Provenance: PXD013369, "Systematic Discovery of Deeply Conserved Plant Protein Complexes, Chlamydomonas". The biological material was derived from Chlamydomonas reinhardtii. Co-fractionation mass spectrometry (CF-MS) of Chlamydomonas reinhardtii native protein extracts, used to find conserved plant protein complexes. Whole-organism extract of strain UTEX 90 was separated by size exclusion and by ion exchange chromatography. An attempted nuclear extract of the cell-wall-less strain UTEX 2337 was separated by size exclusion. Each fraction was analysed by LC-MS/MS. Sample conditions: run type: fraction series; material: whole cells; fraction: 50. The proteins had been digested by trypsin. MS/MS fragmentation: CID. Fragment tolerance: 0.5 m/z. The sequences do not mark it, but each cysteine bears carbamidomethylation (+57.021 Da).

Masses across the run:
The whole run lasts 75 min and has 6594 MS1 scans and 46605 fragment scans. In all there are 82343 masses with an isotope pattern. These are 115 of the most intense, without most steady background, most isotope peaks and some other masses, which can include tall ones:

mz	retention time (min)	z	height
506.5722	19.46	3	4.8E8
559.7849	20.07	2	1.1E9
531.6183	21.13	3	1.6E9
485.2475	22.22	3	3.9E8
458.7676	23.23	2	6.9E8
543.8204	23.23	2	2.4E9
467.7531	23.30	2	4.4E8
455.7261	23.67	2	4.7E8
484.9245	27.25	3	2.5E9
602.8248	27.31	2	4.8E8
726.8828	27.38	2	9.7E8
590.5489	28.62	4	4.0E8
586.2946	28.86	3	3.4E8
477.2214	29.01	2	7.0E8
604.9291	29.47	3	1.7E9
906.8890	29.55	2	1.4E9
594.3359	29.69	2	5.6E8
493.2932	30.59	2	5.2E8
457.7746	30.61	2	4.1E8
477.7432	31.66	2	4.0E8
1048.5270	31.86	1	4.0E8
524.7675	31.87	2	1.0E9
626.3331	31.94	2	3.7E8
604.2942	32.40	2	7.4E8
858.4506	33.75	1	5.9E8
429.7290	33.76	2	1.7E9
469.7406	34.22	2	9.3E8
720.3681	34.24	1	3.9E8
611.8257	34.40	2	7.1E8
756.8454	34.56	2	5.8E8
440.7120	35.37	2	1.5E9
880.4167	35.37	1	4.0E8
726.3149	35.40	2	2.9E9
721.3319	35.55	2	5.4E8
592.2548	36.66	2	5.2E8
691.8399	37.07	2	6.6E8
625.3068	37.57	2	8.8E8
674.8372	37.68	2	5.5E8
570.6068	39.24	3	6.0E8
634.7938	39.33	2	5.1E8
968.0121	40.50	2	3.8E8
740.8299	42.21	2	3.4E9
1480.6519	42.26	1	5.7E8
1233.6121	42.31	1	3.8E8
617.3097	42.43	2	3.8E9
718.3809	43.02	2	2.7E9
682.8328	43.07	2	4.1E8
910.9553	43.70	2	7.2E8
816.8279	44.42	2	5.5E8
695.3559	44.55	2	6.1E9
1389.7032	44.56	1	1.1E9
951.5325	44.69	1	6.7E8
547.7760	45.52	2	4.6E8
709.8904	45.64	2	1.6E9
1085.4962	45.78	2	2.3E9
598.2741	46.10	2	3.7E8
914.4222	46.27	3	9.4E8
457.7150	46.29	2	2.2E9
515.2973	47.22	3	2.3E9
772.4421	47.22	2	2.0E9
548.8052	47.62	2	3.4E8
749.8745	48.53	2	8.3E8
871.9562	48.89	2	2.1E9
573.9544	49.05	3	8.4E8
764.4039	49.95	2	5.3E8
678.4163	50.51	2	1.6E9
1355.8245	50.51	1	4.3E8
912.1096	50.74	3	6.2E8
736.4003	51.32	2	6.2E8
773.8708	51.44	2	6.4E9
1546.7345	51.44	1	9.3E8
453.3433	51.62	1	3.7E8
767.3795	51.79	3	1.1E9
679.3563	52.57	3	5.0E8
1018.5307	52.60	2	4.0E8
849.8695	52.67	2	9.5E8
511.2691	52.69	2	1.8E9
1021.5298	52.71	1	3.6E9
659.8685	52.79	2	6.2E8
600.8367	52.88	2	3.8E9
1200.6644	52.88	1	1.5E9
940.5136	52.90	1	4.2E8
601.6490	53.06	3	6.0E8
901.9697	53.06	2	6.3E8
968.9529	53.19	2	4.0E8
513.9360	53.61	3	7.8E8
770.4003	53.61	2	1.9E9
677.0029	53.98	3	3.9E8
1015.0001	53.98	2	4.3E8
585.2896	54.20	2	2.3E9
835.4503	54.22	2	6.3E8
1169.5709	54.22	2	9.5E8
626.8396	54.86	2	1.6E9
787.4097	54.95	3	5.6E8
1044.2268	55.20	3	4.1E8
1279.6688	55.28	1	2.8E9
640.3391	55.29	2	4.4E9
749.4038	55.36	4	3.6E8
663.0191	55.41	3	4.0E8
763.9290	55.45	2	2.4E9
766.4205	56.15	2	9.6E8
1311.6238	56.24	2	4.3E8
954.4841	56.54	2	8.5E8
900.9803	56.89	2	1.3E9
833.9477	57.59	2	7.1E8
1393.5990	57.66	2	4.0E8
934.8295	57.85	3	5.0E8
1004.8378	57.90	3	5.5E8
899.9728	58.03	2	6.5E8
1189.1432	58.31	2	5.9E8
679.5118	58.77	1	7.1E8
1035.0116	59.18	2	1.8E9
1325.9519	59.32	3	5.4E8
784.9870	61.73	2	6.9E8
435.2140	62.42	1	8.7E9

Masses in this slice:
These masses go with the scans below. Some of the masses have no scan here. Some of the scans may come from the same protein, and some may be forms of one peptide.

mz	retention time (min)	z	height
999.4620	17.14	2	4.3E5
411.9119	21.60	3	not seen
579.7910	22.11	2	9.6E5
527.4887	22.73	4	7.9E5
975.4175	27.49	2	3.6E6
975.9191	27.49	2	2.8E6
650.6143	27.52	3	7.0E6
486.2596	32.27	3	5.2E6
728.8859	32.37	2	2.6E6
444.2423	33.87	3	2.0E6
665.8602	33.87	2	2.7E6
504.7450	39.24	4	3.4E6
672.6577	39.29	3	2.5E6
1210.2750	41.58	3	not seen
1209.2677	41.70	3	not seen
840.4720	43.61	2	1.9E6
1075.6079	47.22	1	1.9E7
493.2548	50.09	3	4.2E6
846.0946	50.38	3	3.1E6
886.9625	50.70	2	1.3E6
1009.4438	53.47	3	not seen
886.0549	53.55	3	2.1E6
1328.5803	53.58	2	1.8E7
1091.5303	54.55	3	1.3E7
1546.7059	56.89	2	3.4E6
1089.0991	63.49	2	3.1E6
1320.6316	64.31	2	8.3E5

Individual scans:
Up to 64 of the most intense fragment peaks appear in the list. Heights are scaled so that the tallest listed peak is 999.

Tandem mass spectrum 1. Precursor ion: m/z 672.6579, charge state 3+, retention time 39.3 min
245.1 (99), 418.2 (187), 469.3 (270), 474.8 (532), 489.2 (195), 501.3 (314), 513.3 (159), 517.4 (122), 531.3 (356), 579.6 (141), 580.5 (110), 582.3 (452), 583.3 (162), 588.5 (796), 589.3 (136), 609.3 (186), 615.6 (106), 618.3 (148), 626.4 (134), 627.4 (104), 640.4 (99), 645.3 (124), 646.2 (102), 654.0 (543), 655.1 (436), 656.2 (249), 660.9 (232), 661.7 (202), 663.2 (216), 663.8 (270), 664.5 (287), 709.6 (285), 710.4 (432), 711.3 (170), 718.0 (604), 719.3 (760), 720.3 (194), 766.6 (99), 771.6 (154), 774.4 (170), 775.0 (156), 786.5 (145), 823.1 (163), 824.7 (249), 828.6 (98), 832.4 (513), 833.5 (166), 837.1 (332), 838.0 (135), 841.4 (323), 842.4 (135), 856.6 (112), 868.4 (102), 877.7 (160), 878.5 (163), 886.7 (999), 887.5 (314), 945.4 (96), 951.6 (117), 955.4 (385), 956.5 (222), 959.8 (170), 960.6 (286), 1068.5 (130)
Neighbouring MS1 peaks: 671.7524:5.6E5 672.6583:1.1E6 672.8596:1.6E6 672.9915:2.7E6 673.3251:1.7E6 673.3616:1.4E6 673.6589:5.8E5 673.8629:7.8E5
Potential peptides:
* PFVTHHNDLNMQLYMR, 0.99
Protein: Lysine--tRNA ligase (CHLRE_03g160500v5, A8J7C8)
Peaks accounted for: [(469.3, "y3"), (710.4, "y5"), (841.4, "y6"), (955.4, "y7"), (1068.5, "y8"), (786.5, "y12^2+"), (837.1, "y13^2+"), (886.7, "y14^2+"), (245.1, "b2"), (719.3, "b6"), (474.8, "b8^2+"), (531.3, "b9^2+"), (588.5, "b10^2+"), (654.0, "b11^2+"), (774.4, "b13^2+"), (582.3, "y4 or b5"), (640.4, "y10-H2O^2+ or y15^3+"), (718.0, "y11^2+ or b12^2+"), (711.3, "y5 isotope"), (720.3, "b6 isotope"), (842.4, "y6 isotope"), (956.5, "y7 isotope")]

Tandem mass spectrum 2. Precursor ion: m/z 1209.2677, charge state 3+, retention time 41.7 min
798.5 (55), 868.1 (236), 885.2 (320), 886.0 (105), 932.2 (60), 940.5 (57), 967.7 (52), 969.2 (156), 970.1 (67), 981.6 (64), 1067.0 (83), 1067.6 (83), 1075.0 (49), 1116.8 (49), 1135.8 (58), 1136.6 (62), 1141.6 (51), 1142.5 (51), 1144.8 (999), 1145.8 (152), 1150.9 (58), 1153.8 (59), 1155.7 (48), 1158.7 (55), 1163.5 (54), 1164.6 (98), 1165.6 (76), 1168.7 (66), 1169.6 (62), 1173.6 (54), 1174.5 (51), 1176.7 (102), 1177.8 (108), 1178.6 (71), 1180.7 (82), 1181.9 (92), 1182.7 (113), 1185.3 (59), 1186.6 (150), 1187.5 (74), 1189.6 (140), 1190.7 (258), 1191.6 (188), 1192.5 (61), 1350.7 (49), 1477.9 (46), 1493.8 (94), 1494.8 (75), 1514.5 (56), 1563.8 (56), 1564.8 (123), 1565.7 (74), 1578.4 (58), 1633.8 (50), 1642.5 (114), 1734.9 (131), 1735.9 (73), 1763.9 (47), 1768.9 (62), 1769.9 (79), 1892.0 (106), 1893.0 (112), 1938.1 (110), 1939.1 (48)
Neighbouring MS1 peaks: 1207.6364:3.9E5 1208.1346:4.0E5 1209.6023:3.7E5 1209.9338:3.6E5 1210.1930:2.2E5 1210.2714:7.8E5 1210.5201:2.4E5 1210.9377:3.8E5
Potential peptides:
* DVHAPAAMANTTTLVAQAQPQQAQQQQAQQQPAR, 0.90
Protein: Mini-chromosome maintenance complex-binding protein (CHLRE_01g030150v5, A0A2K3E6P6)
Peaks accounted for: [(798.5, "y7"), (1182.7, "y10"), (1734.9, "y15"), (868.1, "y15^2+"), (932.2, "y16^2+"), (967.7, "y17^2+"), (1067.0, "y19^2+"), (1116.8, "y20^2+"), (1180.7, "b12"), (1493.8, "b15"), (1564.8, "b16"), (1763.9, "b18"), (1892.0, "b19"), (1158.7, "b23^2+"), (1350.7, "b26^2+"), (1514.5, "b29^2+"), (1578.4, "b30^2+"), (1642.5, "b31^2+"), (1163.5, "b12-NH3"), (1494.8, "b15 isotope"), (1565.7, "b16 isotope"), (1735.9, "y15 isotope"), (1893.0, "b19 isotope")]

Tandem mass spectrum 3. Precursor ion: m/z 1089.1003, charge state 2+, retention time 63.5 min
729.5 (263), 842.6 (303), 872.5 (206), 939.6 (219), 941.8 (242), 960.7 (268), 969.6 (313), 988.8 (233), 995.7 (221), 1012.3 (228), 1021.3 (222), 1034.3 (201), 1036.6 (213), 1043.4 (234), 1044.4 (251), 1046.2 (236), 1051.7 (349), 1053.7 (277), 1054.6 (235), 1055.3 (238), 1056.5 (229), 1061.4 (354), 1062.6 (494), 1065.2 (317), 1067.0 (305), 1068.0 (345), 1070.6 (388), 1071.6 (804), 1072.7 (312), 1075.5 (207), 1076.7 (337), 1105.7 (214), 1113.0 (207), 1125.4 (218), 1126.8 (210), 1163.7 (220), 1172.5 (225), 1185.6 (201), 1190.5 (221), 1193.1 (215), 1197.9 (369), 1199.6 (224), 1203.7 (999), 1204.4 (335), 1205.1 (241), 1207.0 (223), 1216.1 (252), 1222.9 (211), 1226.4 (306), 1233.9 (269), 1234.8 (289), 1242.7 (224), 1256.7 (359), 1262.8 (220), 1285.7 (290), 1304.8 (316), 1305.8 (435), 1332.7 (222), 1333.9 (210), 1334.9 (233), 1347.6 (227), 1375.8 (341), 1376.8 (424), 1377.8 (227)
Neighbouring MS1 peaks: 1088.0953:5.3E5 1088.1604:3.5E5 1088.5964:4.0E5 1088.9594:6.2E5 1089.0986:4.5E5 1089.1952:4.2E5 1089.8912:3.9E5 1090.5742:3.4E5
Potential peptides:
* WALGGDSLAAEYVLLQLLSR with an M+2 precursor, 0.30
* something else, 0.70
Protein: Mini-chromosome maintenance complex-binding protein (CHLRE_01g030150v5, A0A2K3E6P6), if the peptide is right
Peaks accounted for: [(729.5, "y6"), (842.6, "y7"), (941.8, "y8"), (1233.9, "y10"), (1304.8, "y11"), (1375.8, "y12"), (1071.6, "b11"), (1234.8, "b12"), (1072.7, "b11 isotope")]

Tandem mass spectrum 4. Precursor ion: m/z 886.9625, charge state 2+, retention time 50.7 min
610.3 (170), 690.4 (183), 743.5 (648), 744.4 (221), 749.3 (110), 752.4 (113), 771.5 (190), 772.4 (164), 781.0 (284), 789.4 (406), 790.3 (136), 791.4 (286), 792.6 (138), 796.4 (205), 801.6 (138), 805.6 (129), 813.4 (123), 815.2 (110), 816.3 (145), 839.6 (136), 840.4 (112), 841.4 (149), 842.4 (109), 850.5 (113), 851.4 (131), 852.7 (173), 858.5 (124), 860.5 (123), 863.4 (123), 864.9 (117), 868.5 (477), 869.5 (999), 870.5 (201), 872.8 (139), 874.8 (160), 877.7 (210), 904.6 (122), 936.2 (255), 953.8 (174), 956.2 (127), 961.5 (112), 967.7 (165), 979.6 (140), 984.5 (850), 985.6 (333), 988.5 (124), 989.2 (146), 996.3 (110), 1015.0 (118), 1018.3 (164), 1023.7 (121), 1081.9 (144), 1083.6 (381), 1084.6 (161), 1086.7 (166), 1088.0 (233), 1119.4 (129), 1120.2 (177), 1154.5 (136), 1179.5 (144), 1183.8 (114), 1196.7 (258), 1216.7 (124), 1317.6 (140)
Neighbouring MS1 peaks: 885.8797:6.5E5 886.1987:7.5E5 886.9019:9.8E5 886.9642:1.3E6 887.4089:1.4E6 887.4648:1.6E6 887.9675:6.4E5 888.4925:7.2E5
Potential peptides:
* AFAESALVDPVEVNVGR, 0.90
Protein: RNA helicase (CHLRE_07g334200v5, A0A2K3DK31)
Peaks accounted for: [(772.4, "y7"), (869.5, "y8"), (984.5, "y9"), (1083.6, "y10"), (1196.7, "y11"), (690.4, "b7"), (789.4, "b8"), (851.4, "y16^2+ or y8-H2O"), (790.3, "b8 isotope"), (870.5, "y8 isotope"), (985.6, "y9 isotope"), (1084.6, "y10 isotope")]

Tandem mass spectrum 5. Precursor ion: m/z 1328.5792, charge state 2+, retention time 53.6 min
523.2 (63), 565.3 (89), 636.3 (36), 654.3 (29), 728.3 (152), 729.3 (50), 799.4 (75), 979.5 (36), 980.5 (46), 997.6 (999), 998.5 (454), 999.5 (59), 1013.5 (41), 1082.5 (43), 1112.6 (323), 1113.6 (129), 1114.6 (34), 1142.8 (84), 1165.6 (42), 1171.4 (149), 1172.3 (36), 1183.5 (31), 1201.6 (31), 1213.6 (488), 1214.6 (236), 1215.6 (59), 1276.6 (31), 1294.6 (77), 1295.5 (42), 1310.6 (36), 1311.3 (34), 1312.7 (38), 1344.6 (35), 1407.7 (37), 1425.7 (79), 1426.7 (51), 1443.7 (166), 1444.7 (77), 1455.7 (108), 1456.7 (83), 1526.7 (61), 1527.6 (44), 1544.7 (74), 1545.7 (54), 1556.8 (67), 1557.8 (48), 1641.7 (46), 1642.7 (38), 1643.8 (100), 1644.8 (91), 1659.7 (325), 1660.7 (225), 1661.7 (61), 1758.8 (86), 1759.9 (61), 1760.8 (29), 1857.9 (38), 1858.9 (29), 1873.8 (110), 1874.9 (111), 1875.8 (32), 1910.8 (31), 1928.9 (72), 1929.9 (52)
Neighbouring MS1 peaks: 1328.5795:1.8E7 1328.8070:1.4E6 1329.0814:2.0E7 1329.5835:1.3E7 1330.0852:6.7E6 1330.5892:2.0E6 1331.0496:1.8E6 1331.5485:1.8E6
Potential peptides:
* EADGPALEDDSTEITDPTAYFENR, 0.99
Protein: Lysine--tRNA ligase (CHLRE_03g160500v5, A8J7C8)
Peaks accounted for: [(565.3, "y4"), (728.3, "y5"), (799.4, "y6"), (997.6, "y8"), (1112.6, "y9"), (1213.6, "y10"), (1455.7, "y12"), (1556.8, "y13"), (1643.8, "y14"), (1758.8, "y15"), (1873.8, "y16"), (1142.8, "y20^2+"), (1171.4, "y21^2+"), (654.3, "b7"), (1013.5, "b10"), (1201.6, "b12"), (1443.7, "b14"), (1544.7, "b15"), (1659.7, "b16"), (1857.9, "b18"), (1928.9, "b19"), (979.5, "y8-H2O"), (980.5, "y8-NH3"), (523.2, "b6-H2O"), (636.3, "b7-H2O"), (1082.5, "b11-H2O"), (1183.5, "b12-H2O"), (1312.7, "b13-H2O"), (1425.7, "b14-H2O"), (1526.7, "b15-H2O"), (1641.7, "b16-H2O"), (1910.8, "b19-H2O"), (729.3, "y5 isotope"), (998.5, "y8 isotope"), (1113.6, "y9 isotope"), (1214.6, "y10 isotope"), (1426.7, "b14-H2O isotope"), (1444.7, "b14 isotope"), (1456.7, "y12 isotope"), (1527.6, "b15-H2O isotope"), (1545.7, "b15 isotope"), (1557.8, "y13 isotope"), (1642.7, "b16-H2O isotope"), (1644.8, "y14 isotope"), (1660.7, "b16 isotope"), (1759.9, "y15 isotope"), (1858.9, "b18 isotope"), (1874.9, "y16 isotope"), (1929.9, "b19 isotope")]

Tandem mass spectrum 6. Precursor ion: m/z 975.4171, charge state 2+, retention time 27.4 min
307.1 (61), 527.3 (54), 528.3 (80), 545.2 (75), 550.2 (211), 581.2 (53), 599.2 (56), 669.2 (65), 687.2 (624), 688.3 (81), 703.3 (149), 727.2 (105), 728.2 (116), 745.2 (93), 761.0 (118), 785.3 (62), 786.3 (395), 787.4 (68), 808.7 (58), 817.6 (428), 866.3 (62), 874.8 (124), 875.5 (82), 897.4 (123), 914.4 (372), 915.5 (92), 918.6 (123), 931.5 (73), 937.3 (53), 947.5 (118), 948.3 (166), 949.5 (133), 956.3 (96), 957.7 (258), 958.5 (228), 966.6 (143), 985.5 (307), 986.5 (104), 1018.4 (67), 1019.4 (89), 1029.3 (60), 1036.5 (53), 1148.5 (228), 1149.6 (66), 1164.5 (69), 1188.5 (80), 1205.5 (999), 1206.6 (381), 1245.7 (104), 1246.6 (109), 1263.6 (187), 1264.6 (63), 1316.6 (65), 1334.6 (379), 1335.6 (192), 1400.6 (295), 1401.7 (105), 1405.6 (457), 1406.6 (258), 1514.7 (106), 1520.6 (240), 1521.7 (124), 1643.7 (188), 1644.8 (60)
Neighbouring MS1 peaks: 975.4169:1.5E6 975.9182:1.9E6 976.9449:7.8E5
Potential peptides:
* NSDLDAEGYAQVHNECK, 0.99
Protein: Lysine--tRNA ligase (CHLRE_03g160500v5, A8J7C8)
Peaks accounted for: [(307.1, "y2"), (550.2, "y4"), (687.2, "y5"), (786.3, "y6"), (914.4, "y7"), (985.5, "y8"), (1148.5, "y9"), (1205.5, "y10"), (1334.6, "y11"), (1405.6, "y12"), (703.3, "y12^2+"), (1520.6, "y13"), (761.0, "y13^2+"), (817.6, "y14^2+"), (874.8, "y15^2+"), (918.6, "y16^2+"), (545.2, "b5"), (745.2, "b7"), (1036.5, "b10"), (1164.5, "b11"), (1263.6, "b12"), (1400.6, "b13"), (1514.7, "b14"), (1643.7, "b15"), (669.2, "y5-H2O"), (897.4, "y7-NH3"), (1188.5, "y10-NH3"), (1316.6, "y11-H2O"), (527.3, "b5-H2O"), (528.3, "b5-NH3"), (599.2, "b6-NH3"), (727.2, "b7-H2O"), (728.2, "b7-NH3"), (785.3, "b8-NH3"), (947.5, "b9-H2O"), (948.3, "b9-NH3"), (1018.4, "b10-H2O"), (1019.4, "b10-NH3"), (1246.6, "b12-NH3"), (966.6, "p-H2O^2+"), (688.3, "y5 isotope"), (787.4, "y6 isotope"), (915.5, "y7 isotope"), (986.5, "y8 isotope"), (1149.6, "y9 isotope"), (1206.6, "y10 isotope"), (1264.6, "b12 isotope"), (1335.6, "y11 isotope"), (1401.7, "b13 isotope"), (1406.6, "y12 isotope"), (1521.7, "y13 isotope"), (1644.8, "b15 isotope")]

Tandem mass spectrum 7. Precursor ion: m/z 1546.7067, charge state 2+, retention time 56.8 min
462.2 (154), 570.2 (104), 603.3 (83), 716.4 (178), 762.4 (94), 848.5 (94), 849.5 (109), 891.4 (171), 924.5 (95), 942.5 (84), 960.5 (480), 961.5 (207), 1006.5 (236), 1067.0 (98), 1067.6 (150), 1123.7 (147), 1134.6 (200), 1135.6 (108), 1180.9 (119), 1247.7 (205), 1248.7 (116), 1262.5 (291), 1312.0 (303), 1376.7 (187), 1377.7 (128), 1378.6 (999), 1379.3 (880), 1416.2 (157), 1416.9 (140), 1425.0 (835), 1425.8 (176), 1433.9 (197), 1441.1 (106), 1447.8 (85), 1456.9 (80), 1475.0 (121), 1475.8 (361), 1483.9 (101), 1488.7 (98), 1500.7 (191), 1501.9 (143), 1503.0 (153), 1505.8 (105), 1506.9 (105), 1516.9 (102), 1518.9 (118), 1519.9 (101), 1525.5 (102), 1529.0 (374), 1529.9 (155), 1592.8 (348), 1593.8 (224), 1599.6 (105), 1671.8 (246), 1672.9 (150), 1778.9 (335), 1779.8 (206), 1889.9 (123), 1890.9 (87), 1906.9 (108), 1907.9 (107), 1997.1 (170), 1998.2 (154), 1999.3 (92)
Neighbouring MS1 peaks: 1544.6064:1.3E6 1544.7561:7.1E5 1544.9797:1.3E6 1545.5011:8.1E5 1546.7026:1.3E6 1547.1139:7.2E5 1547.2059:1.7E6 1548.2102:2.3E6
Potential peptides:
* [Acetyl]-TTPEVYNLPEQWSEELKDENGEPMSK, 0.99
Protein: Lysine--tRNA ligase (CHLRE_03g160500v5, A8J7C8)
Peaks accounted for: [(462.2, "y4"), (762.4, "y7"), (891.4, "y8"), (1006.5, "y9"), (1134.6, "y10"), (1247.7, "y11"), (1376.7, "y12"), (1505.8, "y13"), (1592.8, "y14"), (1778.9, "y15"), (1906.9, "y16"), (1067.0, "y18^2+"), (1123.7, "y19^2+"), (1180.9, "y20^2+"), (1312.0, "y22^2+"), (1425.0, "y24^2+"), (570.2, "b5"), (960.5, "b8"), (1500.7, "b12"), (1488.7, "y13-NH3"), (1889.9, "y16-NH3"), (716.4, "b6-NH3"), (942.5, "b8-H2O"), (961.5, "b8 isotope"), (1135.6, "y10 isotope"), (1248.7, "y11 isotope"), (1377.7, "y12 isotope"), (1501.9, "b12 isotope"), (1506.9, "y13 isotope"), (1593.8, "y14 isotope"), (1779.8, "y15 isotope"), (1890.9, "y16-NH3 isotope"), (1907.9, "y16 isotope")]

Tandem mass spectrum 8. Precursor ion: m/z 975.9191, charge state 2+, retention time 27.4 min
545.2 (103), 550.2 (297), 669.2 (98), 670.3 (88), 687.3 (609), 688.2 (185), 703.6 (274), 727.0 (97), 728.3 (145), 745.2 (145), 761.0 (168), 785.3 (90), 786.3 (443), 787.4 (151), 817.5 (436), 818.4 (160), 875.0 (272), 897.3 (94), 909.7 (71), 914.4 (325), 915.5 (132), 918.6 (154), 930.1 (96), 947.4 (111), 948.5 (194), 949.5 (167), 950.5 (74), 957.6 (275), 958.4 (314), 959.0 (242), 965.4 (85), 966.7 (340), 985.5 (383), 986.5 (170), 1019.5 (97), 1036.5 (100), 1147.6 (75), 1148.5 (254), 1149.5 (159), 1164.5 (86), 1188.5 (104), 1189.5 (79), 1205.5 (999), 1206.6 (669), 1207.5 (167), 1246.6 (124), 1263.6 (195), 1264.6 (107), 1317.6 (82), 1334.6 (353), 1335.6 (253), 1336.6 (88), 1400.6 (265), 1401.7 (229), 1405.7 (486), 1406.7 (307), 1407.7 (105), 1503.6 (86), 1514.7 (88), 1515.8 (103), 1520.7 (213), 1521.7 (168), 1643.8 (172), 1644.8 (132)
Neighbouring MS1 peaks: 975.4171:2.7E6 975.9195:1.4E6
Potential peptides:
* NSDLDAEGYAQVHNECK with an M+1 precursor, 0.99
Protein: Lysine--tRNA ligase (CHLRE_03g160500v5, A8J7C8)
Peaks accounted for: [(550.2, "y4"), (687.3, "y5"), (786.3, "y6"), (914.4, "y7"), (985.5, "y8"), (1148.5, "y9"), (1205.5, "y10"), (1334.6, "y11"), (1405.7, "y12"), (703.6, "y12^2+"), (1520.7, "y13"), (761.0, "y13^2+"), (817.5, "y14^2+"), (875.0, "y15^2+"), (918.6, "y16^2+"), (545.2, "b5"), (745.2, "b7"), (965.4, "b9"), (1036.5, "b10"), (1164.5, "b11"), (1263.6, "b12"), (1400.6, "b13"), (1514.7, "b14"), (1643.8, "b15"), (669.2, "y5-H2O"), (1188.5, "y10-NH3"), (1317.6, "y11-NH3"), (728.3, "b7-NH3"), (785.3, "b8-NH3"), (947.4, "b9-H2O"), (1019.5, "b10-NH3"), (1147.6, "b11-NH3"), (1246.6, "b12-NH3"), (966.7, "p-H2O^2+"), (688.2, "y5 isotope"), (787.4, "y6 isotope"), (915.5, "y7 isotope"), (986.5, "y8 isotope"), (1149.5, "y9 isotope"), (1189.5, "y10-NH3 isotope"), (1206.6, "y10 isotope"), (1264.6, "b12 isotope"), (1335.6, "y11 isotope"), (1401.7, "b13 isotope"), (1406.7, "y12 isotope"), (1515.8, "b14 isotope"), (1521.7, "y13 isotope"), (1644.8, "b15 isotope")]

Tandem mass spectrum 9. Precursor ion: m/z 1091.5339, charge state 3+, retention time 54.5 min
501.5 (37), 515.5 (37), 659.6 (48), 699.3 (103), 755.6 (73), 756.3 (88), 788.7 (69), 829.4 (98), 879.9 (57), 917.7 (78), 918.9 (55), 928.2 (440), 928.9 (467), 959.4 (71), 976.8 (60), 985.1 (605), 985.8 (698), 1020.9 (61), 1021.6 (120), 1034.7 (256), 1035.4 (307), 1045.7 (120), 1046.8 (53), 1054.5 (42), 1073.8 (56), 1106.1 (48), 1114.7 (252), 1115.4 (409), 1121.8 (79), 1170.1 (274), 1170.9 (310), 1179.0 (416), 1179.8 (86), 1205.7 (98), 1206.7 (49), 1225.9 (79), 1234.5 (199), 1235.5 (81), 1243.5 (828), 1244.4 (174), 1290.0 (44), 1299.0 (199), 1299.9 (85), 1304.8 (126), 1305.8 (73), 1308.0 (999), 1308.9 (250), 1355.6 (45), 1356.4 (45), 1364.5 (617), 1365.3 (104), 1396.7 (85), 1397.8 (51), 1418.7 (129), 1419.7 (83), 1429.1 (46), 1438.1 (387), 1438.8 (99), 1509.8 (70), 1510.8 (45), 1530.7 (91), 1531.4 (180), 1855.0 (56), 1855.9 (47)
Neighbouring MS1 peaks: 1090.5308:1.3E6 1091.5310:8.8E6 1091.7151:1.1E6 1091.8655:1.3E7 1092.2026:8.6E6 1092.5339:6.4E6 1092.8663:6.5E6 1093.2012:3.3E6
Potential peptides:
* LVGEFLEEQCVNPTFICDHPQLMSPLAK, 0.99
Protein: Lysine--tRNA ligase (CHLRE_03g160500v5, A8J7C8)
Peaks accounted for: [(515.5, "y5"), (1121.8, "y10"), (1396.7, "y12"), (699.3, "y12^2+"), (1509.8, "y13"), (755.6, "y13^2+"), (879.9, "y15^2+"), (1855.0, "y16"), (928.2, "y16^2+"), (985.1, "y17^2+"), (1034.7, "y18^2+"), (1114.7, "y19^2+"), (1179.0, "y20^2+"), (1243.5, "y21^2+"), (1308.0, "y22^2+"), (1364.5, "y23^2+"), (1438.1, "y24^2+"), (1530.7, "y26^2+"), (659.6, "b6"), (788.7, "b7"), (917.7, "b8"), (1045.7, "b9"), (1205.7, "b10"), (1304.8, "b11"), (1418.7, "b12"), (829.4, "y14^2+ or y21^3+"), (1234.5, "y21-H2O^2+ or y21-NH3^2+"), (918.9, "b8 isotope"), (1046.8, "b9 isotope"), (1206.7, "b10 isotope"), (1305.8, "b11 isotope"), (1397.8, "y12 isotope"), (1419.7, "b12 isotope"), (1510.8, "y13 isotope"), (1855.9, "y16 isotope")]

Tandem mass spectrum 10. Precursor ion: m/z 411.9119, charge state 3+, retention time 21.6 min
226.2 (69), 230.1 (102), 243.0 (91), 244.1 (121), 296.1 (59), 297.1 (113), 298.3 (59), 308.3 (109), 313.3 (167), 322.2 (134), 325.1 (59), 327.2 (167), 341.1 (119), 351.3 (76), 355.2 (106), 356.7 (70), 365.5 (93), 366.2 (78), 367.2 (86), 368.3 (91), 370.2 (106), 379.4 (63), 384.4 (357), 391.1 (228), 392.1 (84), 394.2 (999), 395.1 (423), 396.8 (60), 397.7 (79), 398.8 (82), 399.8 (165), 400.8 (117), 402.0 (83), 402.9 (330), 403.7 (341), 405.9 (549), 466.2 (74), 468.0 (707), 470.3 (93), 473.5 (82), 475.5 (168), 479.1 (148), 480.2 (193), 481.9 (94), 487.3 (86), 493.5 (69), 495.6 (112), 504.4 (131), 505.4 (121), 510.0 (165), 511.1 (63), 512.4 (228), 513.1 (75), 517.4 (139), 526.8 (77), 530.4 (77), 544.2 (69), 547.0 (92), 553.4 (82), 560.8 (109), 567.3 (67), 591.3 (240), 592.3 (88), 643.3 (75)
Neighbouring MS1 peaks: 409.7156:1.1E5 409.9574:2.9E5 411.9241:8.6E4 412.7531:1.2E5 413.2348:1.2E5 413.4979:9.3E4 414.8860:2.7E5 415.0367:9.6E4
Potential peptides:
* SKKGELSIFPK, 0.99
Protein: Lysine--tRNA ligase (CHLRE_03g160500v5, A8J7C8)
Peaks accounted for: [(244.1, "y2"), (391.1, "y3"), (504.4, "y4"), (591.3, "y5"), (296.1, "y5^2+"), (510.0, "y9^2+"), (530.4, "b5"), (643.3, "b6"), (322.2, "b6^2+"), (226.2, "y2-H2O"), (327.2, "b3-NH3"), (405.9, "p-H2O^3+"), (392.1, "y3 isotope"), (592.3, "y5 isotope")]

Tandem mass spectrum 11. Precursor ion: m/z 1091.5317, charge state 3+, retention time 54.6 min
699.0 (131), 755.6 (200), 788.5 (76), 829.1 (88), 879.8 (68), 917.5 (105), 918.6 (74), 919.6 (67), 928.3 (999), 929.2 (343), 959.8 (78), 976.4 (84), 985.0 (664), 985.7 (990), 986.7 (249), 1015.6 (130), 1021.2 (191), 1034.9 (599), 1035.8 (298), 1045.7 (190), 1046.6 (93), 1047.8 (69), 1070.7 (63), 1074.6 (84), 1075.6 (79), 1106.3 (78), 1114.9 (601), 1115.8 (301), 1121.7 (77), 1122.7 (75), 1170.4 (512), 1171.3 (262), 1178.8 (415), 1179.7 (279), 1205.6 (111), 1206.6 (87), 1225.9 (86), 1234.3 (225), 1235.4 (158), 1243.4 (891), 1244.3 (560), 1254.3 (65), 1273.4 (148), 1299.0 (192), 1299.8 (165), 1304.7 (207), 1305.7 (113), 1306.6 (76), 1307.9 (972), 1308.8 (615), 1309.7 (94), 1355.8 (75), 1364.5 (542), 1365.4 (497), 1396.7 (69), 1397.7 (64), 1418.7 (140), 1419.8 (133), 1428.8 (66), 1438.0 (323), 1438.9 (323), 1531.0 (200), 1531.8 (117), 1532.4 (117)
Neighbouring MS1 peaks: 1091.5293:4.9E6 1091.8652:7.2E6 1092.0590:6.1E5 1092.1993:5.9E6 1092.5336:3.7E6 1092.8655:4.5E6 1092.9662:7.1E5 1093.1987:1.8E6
The same precursor as scan 9 and at about the same time. Shared peaks include that scan's y18^2+, y19^2+, y20^2+, y21^2+, y22^2+, y23^2+, y24^2+ and y26^2+.
Potential peptides:
* LVGEFLEEQCVNPTFICDHPQLMSPLAK, 0.99
Protein: Lysine--tRNA ligase (CHLRE_03g160500v5, A8J7C8)
Peaks accounted for: [(1121.7, "y10"), (1396.7, "y12"), (699.0, "y12^2+"), (755.6, "y13^2+"), (829.1, "y14^2+"), (879.8, "y15^2+"), (928.3, "y16^2+"), (985.0, "y17^2+"), (1034.9, "y18^2+"), (1114.9, "y19^2+"), (1178.8, "y20^2+"), (1243.4, "y21^2+"), (1307.9, "y22^2+"), (1364.5, "y23^2+"), (1438.0, "y24^2+"), (1531.0, "y26^2+"), (1021.2, "y26^3+"), (788.5, "b7"), (917.5, "b8"), (1045.7, "b9"), (1205.6, "b10"), (1304.7, "b11"), (1418.7, "b12"), (1428.8, "y24-H2O^2+"), (918.6, "b8 isotope"), (1046.6, "b9 isotope"), (1206.6, "b10 isotope"), (1305.7, "b11 isotope"), (1397.7, "y12 isotope"), (1419.8, "b12 isotope")]

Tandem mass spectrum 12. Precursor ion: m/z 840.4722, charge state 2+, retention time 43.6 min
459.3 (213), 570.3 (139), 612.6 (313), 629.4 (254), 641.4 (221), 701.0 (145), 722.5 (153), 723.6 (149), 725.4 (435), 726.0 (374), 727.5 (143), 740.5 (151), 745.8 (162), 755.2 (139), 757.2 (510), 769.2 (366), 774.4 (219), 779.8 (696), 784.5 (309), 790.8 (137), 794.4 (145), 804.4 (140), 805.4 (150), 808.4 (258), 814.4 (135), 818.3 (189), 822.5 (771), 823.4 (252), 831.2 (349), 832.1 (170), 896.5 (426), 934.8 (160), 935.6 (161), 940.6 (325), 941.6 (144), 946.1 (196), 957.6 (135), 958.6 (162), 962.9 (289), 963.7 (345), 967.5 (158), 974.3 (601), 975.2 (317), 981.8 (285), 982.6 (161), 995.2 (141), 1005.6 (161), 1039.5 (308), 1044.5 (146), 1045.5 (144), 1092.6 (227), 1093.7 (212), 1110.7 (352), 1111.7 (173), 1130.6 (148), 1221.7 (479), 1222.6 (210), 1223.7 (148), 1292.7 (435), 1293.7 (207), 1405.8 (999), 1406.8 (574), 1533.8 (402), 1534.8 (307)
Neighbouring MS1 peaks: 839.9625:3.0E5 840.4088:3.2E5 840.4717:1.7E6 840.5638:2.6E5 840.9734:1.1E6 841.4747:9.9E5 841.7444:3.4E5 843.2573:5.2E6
Potential peptides:
* [Acetyl]-TSPEIAVRPVEAIQK, 0.99
Protein: Mini-chromosome maintenance complex-binding protein (CHLRE_01g030150v5, A0A2K3E6P6)
Peaks accounted for: [(459.3, "y4"), (784.5, "y7"), (940.6, "y8"), (1039.5, "y9"), (1110.7, "y10"), (612.6, "y11^2+"), (725.4, "y13^2+"), (769.2, "y14^2+"), (570.3, "b5"), (641.4, "b6"), (740.5, "b7"), (896.5, "b8"), (1092.6, "b10"), (1221.7, "b11"), (1292.7, "b12"), (1405.8, "b13"), (1533.8, "b14"), (722.5, "b7-H2O"), (831.2, "p-H2O^2+"), (941.6, "y8 isotope"), (1111.7, "y10 isotope"), (1222.6, "b11 isotope"), (1293.7, "b12 isotope"), (1406.8, "b13 isotope"), (1534.8, "b14 isotope")]

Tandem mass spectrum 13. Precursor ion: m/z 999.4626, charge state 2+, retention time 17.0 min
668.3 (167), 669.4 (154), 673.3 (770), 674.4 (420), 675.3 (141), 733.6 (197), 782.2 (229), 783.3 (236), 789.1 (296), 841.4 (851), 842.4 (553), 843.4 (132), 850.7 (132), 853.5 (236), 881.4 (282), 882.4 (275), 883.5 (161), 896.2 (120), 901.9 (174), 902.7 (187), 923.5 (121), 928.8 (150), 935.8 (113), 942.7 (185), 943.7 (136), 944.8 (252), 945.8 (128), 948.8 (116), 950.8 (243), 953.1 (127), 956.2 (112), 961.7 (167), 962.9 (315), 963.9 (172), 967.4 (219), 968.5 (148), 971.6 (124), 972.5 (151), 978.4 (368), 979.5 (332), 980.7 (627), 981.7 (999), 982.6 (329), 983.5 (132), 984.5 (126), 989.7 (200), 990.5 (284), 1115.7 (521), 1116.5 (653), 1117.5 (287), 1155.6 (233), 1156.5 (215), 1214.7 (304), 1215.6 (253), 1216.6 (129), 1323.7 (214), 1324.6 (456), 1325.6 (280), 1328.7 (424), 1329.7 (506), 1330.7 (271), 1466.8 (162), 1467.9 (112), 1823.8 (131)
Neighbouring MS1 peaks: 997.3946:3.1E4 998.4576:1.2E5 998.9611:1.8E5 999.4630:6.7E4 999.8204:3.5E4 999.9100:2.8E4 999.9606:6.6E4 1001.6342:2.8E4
Potential peptides:
* LCEQHNVNCPAPQTTAR with an M+2 precursor, 0.70
* LCEQHN[Deamidated]VNCPAPQTTAR with an M+1 precursor, 0.10
* LCEQHNVN[Deamidated]CPAPQTTAR with an M+1 precursor, 0.05
The extra dalton could be deamidation or an isotope peak.
Protein: Lysine--tRNA ligase (CHLRE_03g160500v5, A8J7C8)
Peaks accounted for (best match): [(673.3, "y6"), (841.4, "y8"), (1115.7, "y10"), (1214.7, "y11"), (1328.7, "y12"), (733.6, "y13^2+"), (668.3, "b5"), (782.2, "b6"), (881.4, "b7"), (1155.6, "b9"), (1323.7, "b11"), (978.4, "b8-NH3"), (853.5, "a7"), (989.7, "p-H2O^2+"), (674.4, "y6 isotope"), (842.4, "y8 isotope"), (1156.5, "b9 isotope"), (1215.6, "y11 isotope")]

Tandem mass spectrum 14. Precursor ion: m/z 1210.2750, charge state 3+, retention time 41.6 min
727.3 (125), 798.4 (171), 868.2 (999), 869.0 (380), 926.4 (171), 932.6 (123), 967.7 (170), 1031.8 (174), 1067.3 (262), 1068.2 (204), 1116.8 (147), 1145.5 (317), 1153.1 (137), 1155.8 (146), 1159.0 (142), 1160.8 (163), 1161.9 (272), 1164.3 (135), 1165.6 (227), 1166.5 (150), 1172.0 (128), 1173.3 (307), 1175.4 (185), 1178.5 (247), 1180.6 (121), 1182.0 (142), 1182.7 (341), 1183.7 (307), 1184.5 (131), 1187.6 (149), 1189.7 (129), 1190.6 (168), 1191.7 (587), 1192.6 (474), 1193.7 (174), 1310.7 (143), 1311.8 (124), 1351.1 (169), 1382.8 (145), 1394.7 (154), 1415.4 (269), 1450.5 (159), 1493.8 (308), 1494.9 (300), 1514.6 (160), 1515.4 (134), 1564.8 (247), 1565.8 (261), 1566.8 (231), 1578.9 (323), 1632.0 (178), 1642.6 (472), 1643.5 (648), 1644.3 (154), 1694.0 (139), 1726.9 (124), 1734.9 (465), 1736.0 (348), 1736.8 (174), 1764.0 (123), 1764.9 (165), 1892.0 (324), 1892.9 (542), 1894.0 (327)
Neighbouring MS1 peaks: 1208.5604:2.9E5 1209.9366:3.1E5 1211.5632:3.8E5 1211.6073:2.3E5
Potential peptides:
* DVHAPAAMANTTTLVAQAQ[Deamidated]PQQAQQQQAQQQPAR with an M+2 precursor, 0.20
* DVHAPAAMANTTTLVAQAQPQQAQQQQAQQQPAR with an M+3 precursor, 0.20
* DVHAPAAMANTTTLVAQ[Deamidated]AQPQQAQQQQAQQQPAR with an M+2 precursor, 0.10
* DVHAPAAMAN[Deamidated]TTTLVAQAQPQQAQQQQAQQQPAR with an M+2 precursor, 0.10
* something else, 0.40
The extra dalton could be deamidation or an isotope peak.
Protein: Mini-chromosome maintenance complex-binding protein (CHLRE_01g030150v5, A0A2K3E6P6), if the peptide is right
Peaks accounted for (best match): [(727.3, "y6"), (798.4, "y7"), (926.4, "y8"), (1182.7, "y10"), (1310.7, "y11"), (1734.9, "y15"), (868.2, "y15^2+"), (932.6, "y16^2+"), (1180.6, "b12"), (1394.7, "b14"), (1493.8, "b15"), (1564.8, "b16"), (1764.0, "b18"), (1892.9, "b19"), (1159.0, "b23^2+"), (1351.1, "b26^2+"), (1415.4, "b27^2+"), (1578.9, "b30^2+"), (1642.6, "b31^2+"), (1726.9, "b33^2+"), (1183.7, "y10 isotope"), (1311.8, "y11 isotope"), (1494.9, "b15 isotope"), (1565.8, "b16 isotope"), (1736.0, "y15 isotope"), (1764.9, "b18 isotope"), (1894.0, "b19 isotope")]

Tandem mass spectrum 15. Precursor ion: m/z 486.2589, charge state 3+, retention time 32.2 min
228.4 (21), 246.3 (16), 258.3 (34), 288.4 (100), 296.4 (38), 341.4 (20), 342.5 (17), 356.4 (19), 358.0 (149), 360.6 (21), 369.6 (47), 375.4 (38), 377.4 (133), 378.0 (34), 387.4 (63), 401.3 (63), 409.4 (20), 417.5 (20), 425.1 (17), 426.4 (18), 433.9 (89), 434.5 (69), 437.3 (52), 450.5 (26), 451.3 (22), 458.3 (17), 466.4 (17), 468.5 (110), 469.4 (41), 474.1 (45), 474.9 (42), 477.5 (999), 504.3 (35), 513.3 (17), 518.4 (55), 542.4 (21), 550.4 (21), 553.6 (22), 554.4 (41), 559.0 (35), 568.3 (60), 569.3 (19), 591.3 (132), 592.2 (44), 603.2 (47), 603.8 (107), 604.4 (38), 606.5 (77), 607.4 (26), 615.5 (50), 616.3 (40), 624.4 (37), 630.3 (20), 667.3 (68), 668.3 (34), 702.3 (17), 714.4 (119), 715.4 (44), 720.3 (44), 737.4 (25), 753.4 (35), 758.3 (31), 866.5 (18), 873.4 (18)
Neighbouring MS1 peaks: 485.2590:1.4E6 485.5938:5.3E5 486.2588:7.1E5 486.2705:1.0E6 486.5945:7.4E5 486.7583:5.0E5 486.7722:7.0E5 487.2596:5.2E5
Potential peptides:
* VKLPADLESEEAR, 0.99
Protein: Lysine--tRNA ligase (CHLRE_03g160500v5, A8J7C8)
Peaks accounted for: [(504.3, "y4"), (591.3, "y5"), (720.3, "y6"), (615.5, "y11^2+"), (624.4, "b6"), (737.4, "b7"), (866.5, "b8"), (433.9, "b8^2+"), (477.5, "b9^2+"), (358.0, "y3-NH3"), (468.5, "b9-H2O^2+"), (592.2, "y5 isotope")]

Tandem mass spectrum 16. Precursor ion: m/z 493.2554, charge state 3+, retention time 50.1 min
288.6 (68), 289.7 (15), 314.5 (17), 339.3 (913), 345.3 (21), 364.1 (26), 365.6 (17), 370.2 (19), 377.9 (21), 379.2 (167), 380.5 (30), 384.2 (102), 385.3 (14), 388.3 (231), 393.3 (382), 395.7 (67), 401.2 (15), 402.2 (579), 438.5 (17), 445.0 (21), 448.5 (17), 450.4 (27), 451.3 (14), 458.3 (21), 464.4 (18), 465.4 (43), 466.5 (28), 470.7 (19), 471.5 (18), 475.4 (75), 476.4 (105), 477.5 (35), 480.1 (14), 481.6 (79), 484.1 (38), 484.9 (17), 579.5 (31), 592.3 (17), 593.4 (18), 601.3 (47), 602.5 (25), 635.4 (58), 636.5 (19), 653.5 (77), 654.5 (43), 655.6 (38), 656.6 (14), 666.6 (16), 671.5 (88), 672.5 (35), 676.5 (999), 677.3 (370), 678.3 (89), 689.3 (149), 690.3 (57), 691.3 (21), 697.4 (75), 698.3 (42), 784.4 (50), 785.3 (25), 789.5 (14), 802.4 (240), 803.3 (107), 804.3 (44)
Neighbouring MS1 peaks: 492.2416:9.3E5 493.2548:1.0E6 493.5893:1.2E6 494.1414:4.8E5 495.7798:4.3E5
Potential peptides:
* FHVSMSLPDFVAK, 0.99
Protein: Lysine--tRNA ligase (CHLRE_03g160500v5, A8J7C8)
Peaks accounted for: [(676.5, "y6"), (384.2, "b3"), (689.3, "b6"), (345.3, "b6^2+"), (802.4, "b7"), (450.4, "b8^2+"), (385.3, "b3 isotope"), (677.3, "y6 isotope"), (690.3, "b6 isotope"), (803.3, "b7 isotope")]

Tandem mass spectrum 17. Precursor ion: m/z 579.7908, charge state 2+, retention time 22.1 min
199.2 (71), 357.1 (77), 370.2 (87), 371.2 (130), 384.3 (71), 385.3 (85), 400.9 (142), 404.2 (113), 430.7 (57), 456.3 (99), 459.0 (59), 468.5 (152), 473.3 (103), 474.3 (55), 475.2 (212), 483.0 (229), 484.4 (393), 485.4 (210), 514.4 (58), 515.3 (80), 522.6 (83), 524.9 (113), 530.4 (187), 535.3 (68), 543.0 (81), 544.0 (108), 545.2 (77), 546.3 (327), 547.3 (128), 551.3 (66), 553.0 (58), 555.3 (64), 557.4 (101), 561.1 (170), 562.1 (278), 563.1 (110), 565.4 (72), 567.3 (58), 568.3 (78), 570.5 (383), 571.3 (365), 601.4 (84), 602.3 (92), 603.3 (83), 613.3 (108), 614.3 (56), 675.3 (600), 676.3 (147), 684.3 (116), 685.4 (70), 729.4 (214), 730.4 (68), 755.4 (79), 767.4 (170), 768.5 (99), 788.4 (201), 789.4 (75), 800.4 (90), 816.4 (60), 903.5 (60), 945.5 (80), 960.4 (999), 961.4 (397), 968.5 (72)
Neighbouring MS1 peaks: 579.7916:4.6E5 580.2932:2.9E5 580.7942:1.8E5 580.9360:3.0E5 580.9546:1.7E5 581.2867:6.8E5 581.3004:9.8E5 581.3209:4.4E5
Potential peptides:
* VVGDIEAANDR, 0.99
Protein: Mini-chromosome maintenance complex-binding protein (CHLRE_01g030150v5, A0A2K3E6P6)
Peaks accounted for: [(404.2, "y3"), (475.2, "y4"), (546.3, "y5"), (675.3, "y6"), (788.4, "y7"), (903.5, "y8"), (960.4, "y9"), (530.4, "y10^2+"), (199.2, "b2"), (371.2, "b4"), (484.4, "b5"), (613.3, "b6"), (684.3, "b7"), (755.4, "b8"), (456.3, "a5"), (570.5, "p-H2O^2+"), (547.3, "y5 isotope"), (614.3, "b6 isotope"), (676.3, "y6 isotope"), (789.4, "y7 isotope"), (961.4, "y9 isotope")]

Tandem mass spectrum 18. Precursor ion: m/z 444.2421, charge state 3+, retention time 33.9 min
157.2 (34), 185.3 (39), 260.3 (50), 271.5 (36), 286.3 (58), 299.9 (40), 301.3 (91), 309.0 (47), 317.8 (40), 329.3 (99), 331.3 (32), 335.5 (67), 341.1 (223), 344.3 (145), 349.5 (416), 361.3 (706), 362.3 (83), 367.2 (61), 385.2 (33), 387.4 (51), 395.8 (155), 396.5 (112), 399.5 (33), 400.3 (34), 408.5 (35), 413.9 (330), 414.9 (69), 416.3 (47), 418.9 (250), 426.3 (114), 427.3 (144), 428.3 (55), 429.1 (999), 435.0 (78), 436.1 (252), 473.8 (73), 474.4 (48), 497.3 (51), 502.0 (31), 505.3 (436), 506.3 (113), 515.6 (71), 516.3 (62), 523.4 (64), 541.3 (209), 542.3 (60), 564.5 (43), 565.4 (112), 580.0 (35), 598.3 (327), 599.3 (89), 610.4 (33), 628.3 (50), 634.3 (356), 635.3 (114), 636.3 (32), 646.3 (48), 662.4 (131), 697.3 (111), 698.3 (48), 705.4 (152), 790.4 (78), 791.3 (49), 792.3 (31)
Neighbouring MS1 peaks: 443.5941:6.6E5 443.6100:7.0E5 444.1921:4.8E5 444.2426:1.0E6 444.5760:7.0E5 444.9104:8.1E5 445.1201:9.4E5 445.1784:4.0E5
Potential peptides:
* RGDIVGVEGFPGK, 0.99
Protein: Lysine--tRNA ligase (CHLRE_03g160500v5, A8J7C8)
Peaks accounted for: [(505.3, "y5"), (634.3, "y6"), (317.8, "y6^2+"), (367.2, "y7^2+"), (790.4, "y8"), (395.8, "y8^2+"), (541.3, "b5"), (598.3, "b6"), (697.3, "b7"), (349.5, "b7^2+"), (413.9, "b8^2+"), (301.3, "y3 or a3"), (506.3, "y5 isotope"), (542.3, "b5 isotope"), (599.3, "b6 isotope"), (635.3, "y6 isotope"), (698.3, "b7 isotope"), (791.3, "y8 isotope")]

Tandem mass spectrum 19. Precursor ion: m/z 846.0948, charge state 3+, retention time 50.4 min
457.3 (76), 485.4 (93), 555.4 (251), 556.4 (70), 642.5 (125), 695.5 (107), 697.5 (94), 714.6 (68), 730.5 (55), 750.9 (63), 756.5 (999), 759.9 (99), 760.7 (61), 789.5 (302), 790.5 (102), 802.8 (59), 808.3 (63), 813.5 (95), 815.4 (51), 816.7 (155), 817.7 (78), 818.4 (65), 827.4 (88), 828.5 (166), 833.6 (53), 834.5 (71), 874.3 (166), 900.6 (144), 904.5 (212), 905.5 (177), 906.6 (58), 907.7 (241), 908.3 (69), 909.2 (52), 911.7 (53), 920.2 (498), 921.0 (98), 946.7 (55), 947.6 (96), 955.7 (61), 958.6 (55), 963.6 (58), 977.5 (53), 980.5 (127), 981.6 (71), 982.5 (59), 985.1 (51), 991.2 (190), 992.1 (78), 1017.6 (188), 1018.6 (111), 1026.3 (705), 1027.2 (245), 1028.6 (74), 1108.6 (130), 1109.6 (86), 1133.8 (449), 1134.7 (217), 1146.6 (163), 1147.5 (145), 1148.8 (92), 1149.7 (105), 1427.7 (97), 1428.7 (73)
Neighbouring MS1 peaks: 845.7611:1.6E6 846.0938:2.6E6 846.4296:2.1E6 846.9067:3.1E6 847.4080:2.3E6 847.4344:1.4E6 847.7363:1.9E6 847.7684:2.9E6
Potential peptides:
* IAYHPDGPEKPAIEIDFSPPWR with an M+1 precursor, 0.99
Protein: Lysine--tRNA ligase (CHLRE_03g160500v5, A8J7C8)
Peaks accounted for: [(555.4, "y4"), (642.5, "y5"), (789.5, "y6"), (904.5, "y7"), (1017.6, "y8"), (1146.6, "y9"), (1427.7, "y12"), (714.6, "y12^2+"), (920.2, "y16^2+"), (977.5, "y17^2+"), (1026.3, "y18^2+"), (485.4, "b4"), (697.5, "b6"), (980.5, "b9"), (1108.6, "b10"), (695.5, "b13^2+"), (759.9, "b14^2+"), (816.7, "b15^2+"), (874.3, "b16^2+"), (947.6, "b17^2+"), (991.2, "b18^2+"), (457.3, "a4"), (556.4, "y4 isotope"), (790.5, "y6 isotope"), (981.6, "b9 isotope"), (1018.6, "y8 isotope"), (1109.6, "b10 isotope"), (1147.5, "y9 isotope"), (1428.7, "y12 isotope")]

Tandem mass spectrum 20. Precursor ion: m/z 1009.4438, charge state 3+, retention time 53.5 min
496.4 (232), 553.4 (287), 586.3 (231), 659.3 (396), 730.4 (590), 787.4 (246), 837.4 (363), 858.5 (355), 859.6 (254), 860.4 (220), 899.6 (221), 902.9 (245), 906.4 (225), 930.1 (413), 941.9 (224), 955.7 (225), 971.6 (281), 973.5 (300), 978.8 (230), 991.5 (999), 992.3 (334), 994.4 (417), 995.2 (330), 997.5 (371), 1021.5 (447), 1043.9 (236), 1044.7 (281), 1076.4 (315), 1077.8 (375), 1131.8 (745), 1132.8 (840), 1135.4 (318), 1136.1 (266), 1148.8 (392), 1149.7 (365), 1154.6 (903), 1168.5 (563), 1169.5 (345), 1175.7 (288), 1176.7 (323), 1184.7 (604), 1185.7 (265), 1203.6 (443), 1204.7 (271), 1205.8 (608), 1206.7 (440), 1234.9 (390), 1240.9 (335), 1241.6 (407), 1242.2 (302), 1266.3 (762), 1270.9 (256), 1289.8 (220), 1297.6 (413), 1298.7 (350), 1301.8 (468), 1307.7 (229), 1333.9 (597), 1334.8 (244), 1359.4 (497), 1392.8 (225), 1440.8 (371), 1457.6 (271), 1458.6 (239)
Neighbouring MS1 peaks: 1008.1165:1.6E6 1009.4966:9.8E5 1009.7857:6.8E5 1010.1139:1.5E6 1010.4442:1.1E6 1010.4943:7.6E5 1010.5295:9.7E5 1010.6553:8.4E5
Potential peptides:
* NEGIDLTHNPEFTTCEFYQAYADYK, 0.99
Protein: Lysine--tRNA ligase (CHLRE_03g160500v5, A8J7C8)
Peaks accounted for: [(496.4, "y4"), (659.3, "y5"), (730.4, "y6"), (858.5, "y7"), (1021.5, "y8"), (1168.5, "y9"), (1297.6, "y10"), (1457.6, "y11"), (971.6, "y24^3+"), (994.4, "b9"), (930.1, "b16^2+"), (1184.7, "b20^2+"), (1266.3, "b21^2+"), (1301.8, "b22^2+"), (1359.4, "b23^2+"), (1440.8, "b24^2+"), (1175.7, "b20-H2O^2+"), (1169.5, "y9 isotope"), (1298.7, "y10 isotope"), (1458.6, "y11 isotope")]

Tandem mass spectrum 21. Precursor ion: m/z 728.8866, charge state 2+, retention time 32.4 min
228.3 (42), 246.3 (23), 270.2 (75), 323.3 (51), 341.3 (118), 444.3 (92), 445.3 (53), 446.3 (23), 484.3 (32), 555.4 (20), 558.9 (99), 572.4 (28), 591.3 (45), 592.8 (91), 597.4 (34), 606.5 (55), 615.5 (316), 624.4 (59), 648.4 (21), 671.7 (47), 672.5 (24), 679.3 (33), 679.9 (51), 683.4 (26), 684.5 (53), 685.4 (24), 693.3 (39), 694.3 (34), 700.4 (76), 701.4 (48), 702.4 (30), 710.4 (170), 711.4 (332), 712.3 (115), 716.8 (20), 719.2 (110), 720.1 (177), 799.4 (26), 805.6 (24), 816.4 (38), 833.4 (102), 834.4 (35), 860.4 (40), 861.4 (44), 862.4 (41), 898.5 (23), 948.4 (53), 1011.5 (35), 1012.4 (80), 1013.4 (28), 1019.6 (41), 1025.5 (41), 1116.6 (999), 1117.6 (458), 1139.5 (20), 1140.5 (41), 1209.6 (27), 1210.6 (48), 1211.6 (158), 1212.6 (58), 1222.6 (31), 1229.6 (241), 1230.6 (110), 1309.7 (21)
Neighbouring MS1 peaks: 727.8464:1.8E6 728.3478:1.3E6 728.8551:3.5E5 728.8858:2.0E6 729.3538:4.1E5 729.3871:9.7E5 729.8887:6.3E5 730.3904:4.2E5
Same neutral mass as scan 15, in a different charge state and at about the same time. Shared peaks include that scan's b6, y5 and y11^2+.
Potential peptides:
* VKLPADLESEEAR, 0.99
Protein: Lysine--tRNA ligase (CHLRE_03g160500v5, A8J7C8)
Peaks accounted for: [(246.3, "y2"), (591.3, "y5"), (833.4, "y7"), (948.4, "y8"), (1019.6, "y9"), (1116.6, "y10"), (558.9, "y10^2+"), (1229.6, "y11"), (615.5, "y11^2+"), (228.3, "b2"), (341.3, "b3"), (624.4, "b6"), (1211.6, "b11"), (816.4, "y7-NH3"), (323.3, "b3-H2O"), (720.1, "p-H2O^2+"), (834.4, "y7 isotope"), (1117.6, "y10 isotope"), (1230.6, "y11 isotope")]

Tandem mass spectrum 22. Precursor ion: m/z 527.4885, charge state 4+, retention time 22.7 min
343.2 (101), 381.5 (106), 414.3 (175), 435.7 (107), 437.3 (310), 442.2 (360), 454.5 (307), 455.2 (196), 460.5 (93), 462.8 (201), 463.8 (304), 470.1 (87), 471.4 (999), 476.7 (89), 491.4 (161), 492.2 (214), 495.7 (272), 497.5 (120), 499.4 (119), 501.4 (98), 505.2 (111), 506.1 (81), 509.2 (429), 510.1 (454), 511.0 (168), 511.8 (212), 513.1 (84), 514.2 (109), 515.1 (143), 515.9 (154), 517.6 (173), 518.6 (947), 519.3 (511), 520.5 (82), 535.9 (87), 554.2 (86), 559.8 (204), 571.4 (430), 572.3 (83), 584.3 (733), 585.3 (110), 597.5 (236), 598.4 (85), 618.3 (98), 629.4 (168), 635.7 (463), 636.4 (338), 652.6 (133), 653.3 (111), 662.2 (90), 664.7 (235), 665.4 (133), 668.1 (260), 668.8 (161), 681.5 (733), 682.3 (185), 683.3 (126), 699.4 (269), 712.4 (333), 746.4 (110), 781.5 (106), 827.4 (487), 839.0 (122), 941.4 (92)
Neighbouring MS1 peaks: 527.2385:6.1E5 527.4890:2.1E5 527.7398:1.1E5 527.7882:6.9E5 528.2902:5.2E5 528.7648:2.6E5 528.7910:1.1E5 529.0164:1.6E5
Potential peptides:
* NSDLDAEGYAQVHNECKR with an M+1 precursor, 0.98
Protein: Lysine--tRNA ligase (CHLRE_03g160500v5, A8J7C8)
Peaks accounted for: [(571.4, "y9^2+"), (681.5, "y11^2+"), (781.5, "y13^2+"), (839.0, "y14^2+"), (635.7, "y16^3+"), (518.6, "b10^2+")]

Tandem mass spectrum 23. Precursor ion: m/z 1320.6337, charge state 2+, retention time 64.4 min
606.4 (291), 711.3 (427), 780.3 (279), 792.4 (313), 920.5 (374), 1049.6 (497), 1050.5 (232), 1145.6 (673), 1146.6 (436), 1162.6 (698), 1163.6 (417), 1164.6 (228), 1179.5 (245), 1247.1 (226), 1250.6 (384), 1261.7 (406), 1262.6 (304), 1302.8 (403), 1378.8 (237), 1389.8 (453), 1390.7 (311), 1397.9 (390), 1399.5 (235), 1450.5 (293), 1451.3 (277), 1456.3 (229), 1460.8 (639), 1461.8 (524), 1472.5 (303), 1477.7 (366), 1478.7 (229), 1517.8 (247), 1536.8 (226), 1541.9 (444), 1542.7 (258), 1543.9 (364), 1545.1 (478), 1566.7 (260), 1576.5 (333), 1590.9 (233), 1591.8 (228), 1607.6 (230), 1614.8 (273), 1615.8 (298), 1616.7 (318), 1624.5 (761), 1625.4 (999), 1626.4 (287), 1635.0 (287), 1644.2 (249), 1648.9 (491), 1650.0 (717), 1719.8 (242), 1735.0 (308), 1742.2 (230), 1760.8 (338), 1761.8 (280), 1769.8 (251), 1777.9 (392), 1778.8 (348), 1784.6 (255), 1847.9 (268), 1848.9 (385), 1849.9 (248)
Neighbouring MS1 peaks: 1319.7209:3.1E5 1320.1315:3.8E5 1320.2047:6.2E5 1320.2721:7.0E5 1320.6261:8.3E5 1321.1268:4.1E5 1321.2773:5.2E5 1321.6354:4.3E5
Potential peptides:
* AEQGYELAEGMAQVLEQWFVGQR with an M+1 precursor, 0.99
Protein: Mini-chromosome maintenance complex-binding protein (CHLRE_01g030150v5, A0A2K3E6P6)
Peaks accounted for: [(606.4, "y5"), (792.4, "y6"), (920.5, "y7"), (1049.6, "y8"), (1162.6, "y9"), (1261.7, "y10"), (1389.8, "y11"), (1460.8, "y12"), (1591.8, "y13"), (1648.9, "y14"), (1777.9, "y15"), (1848.9, "y16"), (1179.5, "b11"), (1250.6, "b12"), (1477.7, "b14"), (1590.9, "b15"), (1719.8, "b16"), (1847.9, "b17"), (1050.5, "y8 isotope"), (1163.6, "y9 isotope"), (1262.6, "y10 isotope"), (1390.7, "y11 isotope"), (1461.8, "y12 isotope"), (1478.7, "b14 isotope"), (1778.8, "y15 isotope"), (1849.9, "y16 isotope")]

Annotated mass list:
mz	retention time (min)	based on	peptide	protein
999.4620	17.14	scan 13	LCEQHNVNCPAPQTTAR with an M+2 precursor (uncertain)	Lysine--tRNA ligase (A8J7C8)
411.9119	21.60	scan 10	SKKGELSIFPK	Lysine--tRNA ligase (A8J7C8)
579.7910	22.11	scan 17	VVGDIEAANDR	Mini-chromosome maintenance complex-binding protein (A0A2K3E6P6)
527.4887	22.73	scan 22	NSDLDAEGYAQVHNECKR with an M+1 precursor	Lysine--tRNA ligase (A8J7C8)
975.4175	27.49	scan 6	NSDLDAEGYAQVHNECK	Lysine--tRNA ligase (A8J7C8)
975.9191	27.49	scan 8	NSDLDAEGYAQVHNECK with an M+1 precursor	Lysine--tRNA ligase (A8J7C8)
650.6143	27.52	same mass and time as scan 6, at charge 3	NSDLDAEGYAQVHNECK	Lysine--tRNA ligase (A8J7C8)
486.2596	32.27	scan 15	VKLPADLESEEAR	Lysine--tRNA ligase (A8J7C8)
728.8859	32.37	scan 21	VKLPADLESEEAR	Lysine--tRNA ligase (A8J7C8)
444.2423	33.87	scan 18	RGDIVGVEGFPGK	Lysine--tRNA ligase (A8J7C8)
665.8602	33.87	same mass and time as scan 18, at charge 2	RGDIVGVEGFPGK	Lysine--tRNA ligase (A8J7C8)
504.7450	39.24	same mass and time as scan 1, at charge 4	PFVTHHNDLNMQLYMR	Lysine--tRNA ligase (A8J7C8)
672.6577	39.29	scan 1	PFVTHHNDLNMQLYMR	Lysine--tRNA ligase (A8J7C8)
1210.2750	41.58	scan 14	DVHAPAAMANTTTLVAQAQ[Deamidated]PQQAQQQQAQQQPAR with an M+2 precursor (only a guess)	Mini-chromosome maintenance complex-binding protein (A0A2K3E6P6), if the peptide is right
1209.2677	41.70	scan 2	DVHAPAAMANTTTLVAQAQPQQAQQQQAQQQPAR	Mini-chromosome maintenance complex-binding protein (A0A2K3E6P6)
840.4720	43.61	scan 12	[Acetyl]-TSPEIAVRPVEAIQK	Mini-chromosome maintenance complex-binding protein (A0A2K3E6P6)
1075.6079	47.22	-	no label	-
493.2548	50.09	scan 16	FHVSMSLPDFVAK	Lysine--tRNA ligase (A8J7C8)
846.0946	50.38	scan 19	IAYHPDGPEKPAIEIDFSPPWR with an M+1 precursor	Lysine--tRNA ligase (A8J7C8)
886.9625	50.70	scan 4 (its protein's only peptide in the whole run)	AFAESALVDPVEVNVGR	RNA helicase (A0A2K3DK31) (rests on one peptide)
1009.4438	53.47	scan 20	NEGIDLTHNPEFTTCEFYQAYADYK	Lysine--tRNA ligase (A8J7C8)
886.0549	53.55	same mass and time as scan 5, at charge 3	EADGPALEDDSTEITDPTAYFENR	Lysine--tRNA ligase (A8J7C8)
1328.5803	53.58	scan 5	EADGPALEDDSTEITDPTAYFENR	Lysine--tRNA ligase (A8J7C8)
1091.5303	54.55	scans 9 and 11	LVGEFLEEQCVNPTFICDHPQLMSPLAK	Lysine--tRNA ligase (A8J7C8)
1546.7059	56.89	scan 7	[Acetyl]-TTPEVYNLPEQWSEELKDENGEPMSK	Lysine--tRNA ligase (A8J7C8)
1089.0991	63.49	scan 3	WALGGDSLAAEYVLLQLLSR with an M+2 precursor (only a guess)	Mini-chromosome maintenance complex-binding protein (A0A2K3E6P6), if the peptide is right
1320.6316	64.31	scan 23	AEQGYELAEGMAQVLEQWFVGQR with an M+1 precursor	Mini-chromosome maintenance complex-binding protein (A0A2K3E6P6)

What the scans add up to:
- Scans 1, 5, 6, 7, 8, 9, 10, 11, 13, 15, 16, 18, 19, 20, 21 and 22: 13 peptides of Lysine--tRNA ligase (CHLRE_03g160500v5, A8J7C8). These scans cover residues 2-27, 64-87, 106-118, 169-209, 290-305, 332-356, 379-400, 414-426, 432-448 and 453-480 of its 591 residues.
- Scans 2, 12, 17 and 23: 4 peptides of Mini-chromosome maintenance complex-binding protein (CHLRE_01g030150v5, A0A2K3E6P6). These scans cover residues 2-16, 143-176, 278-288 and 799-821 of its 892 residues. Scans 3 and 14 may belong here too.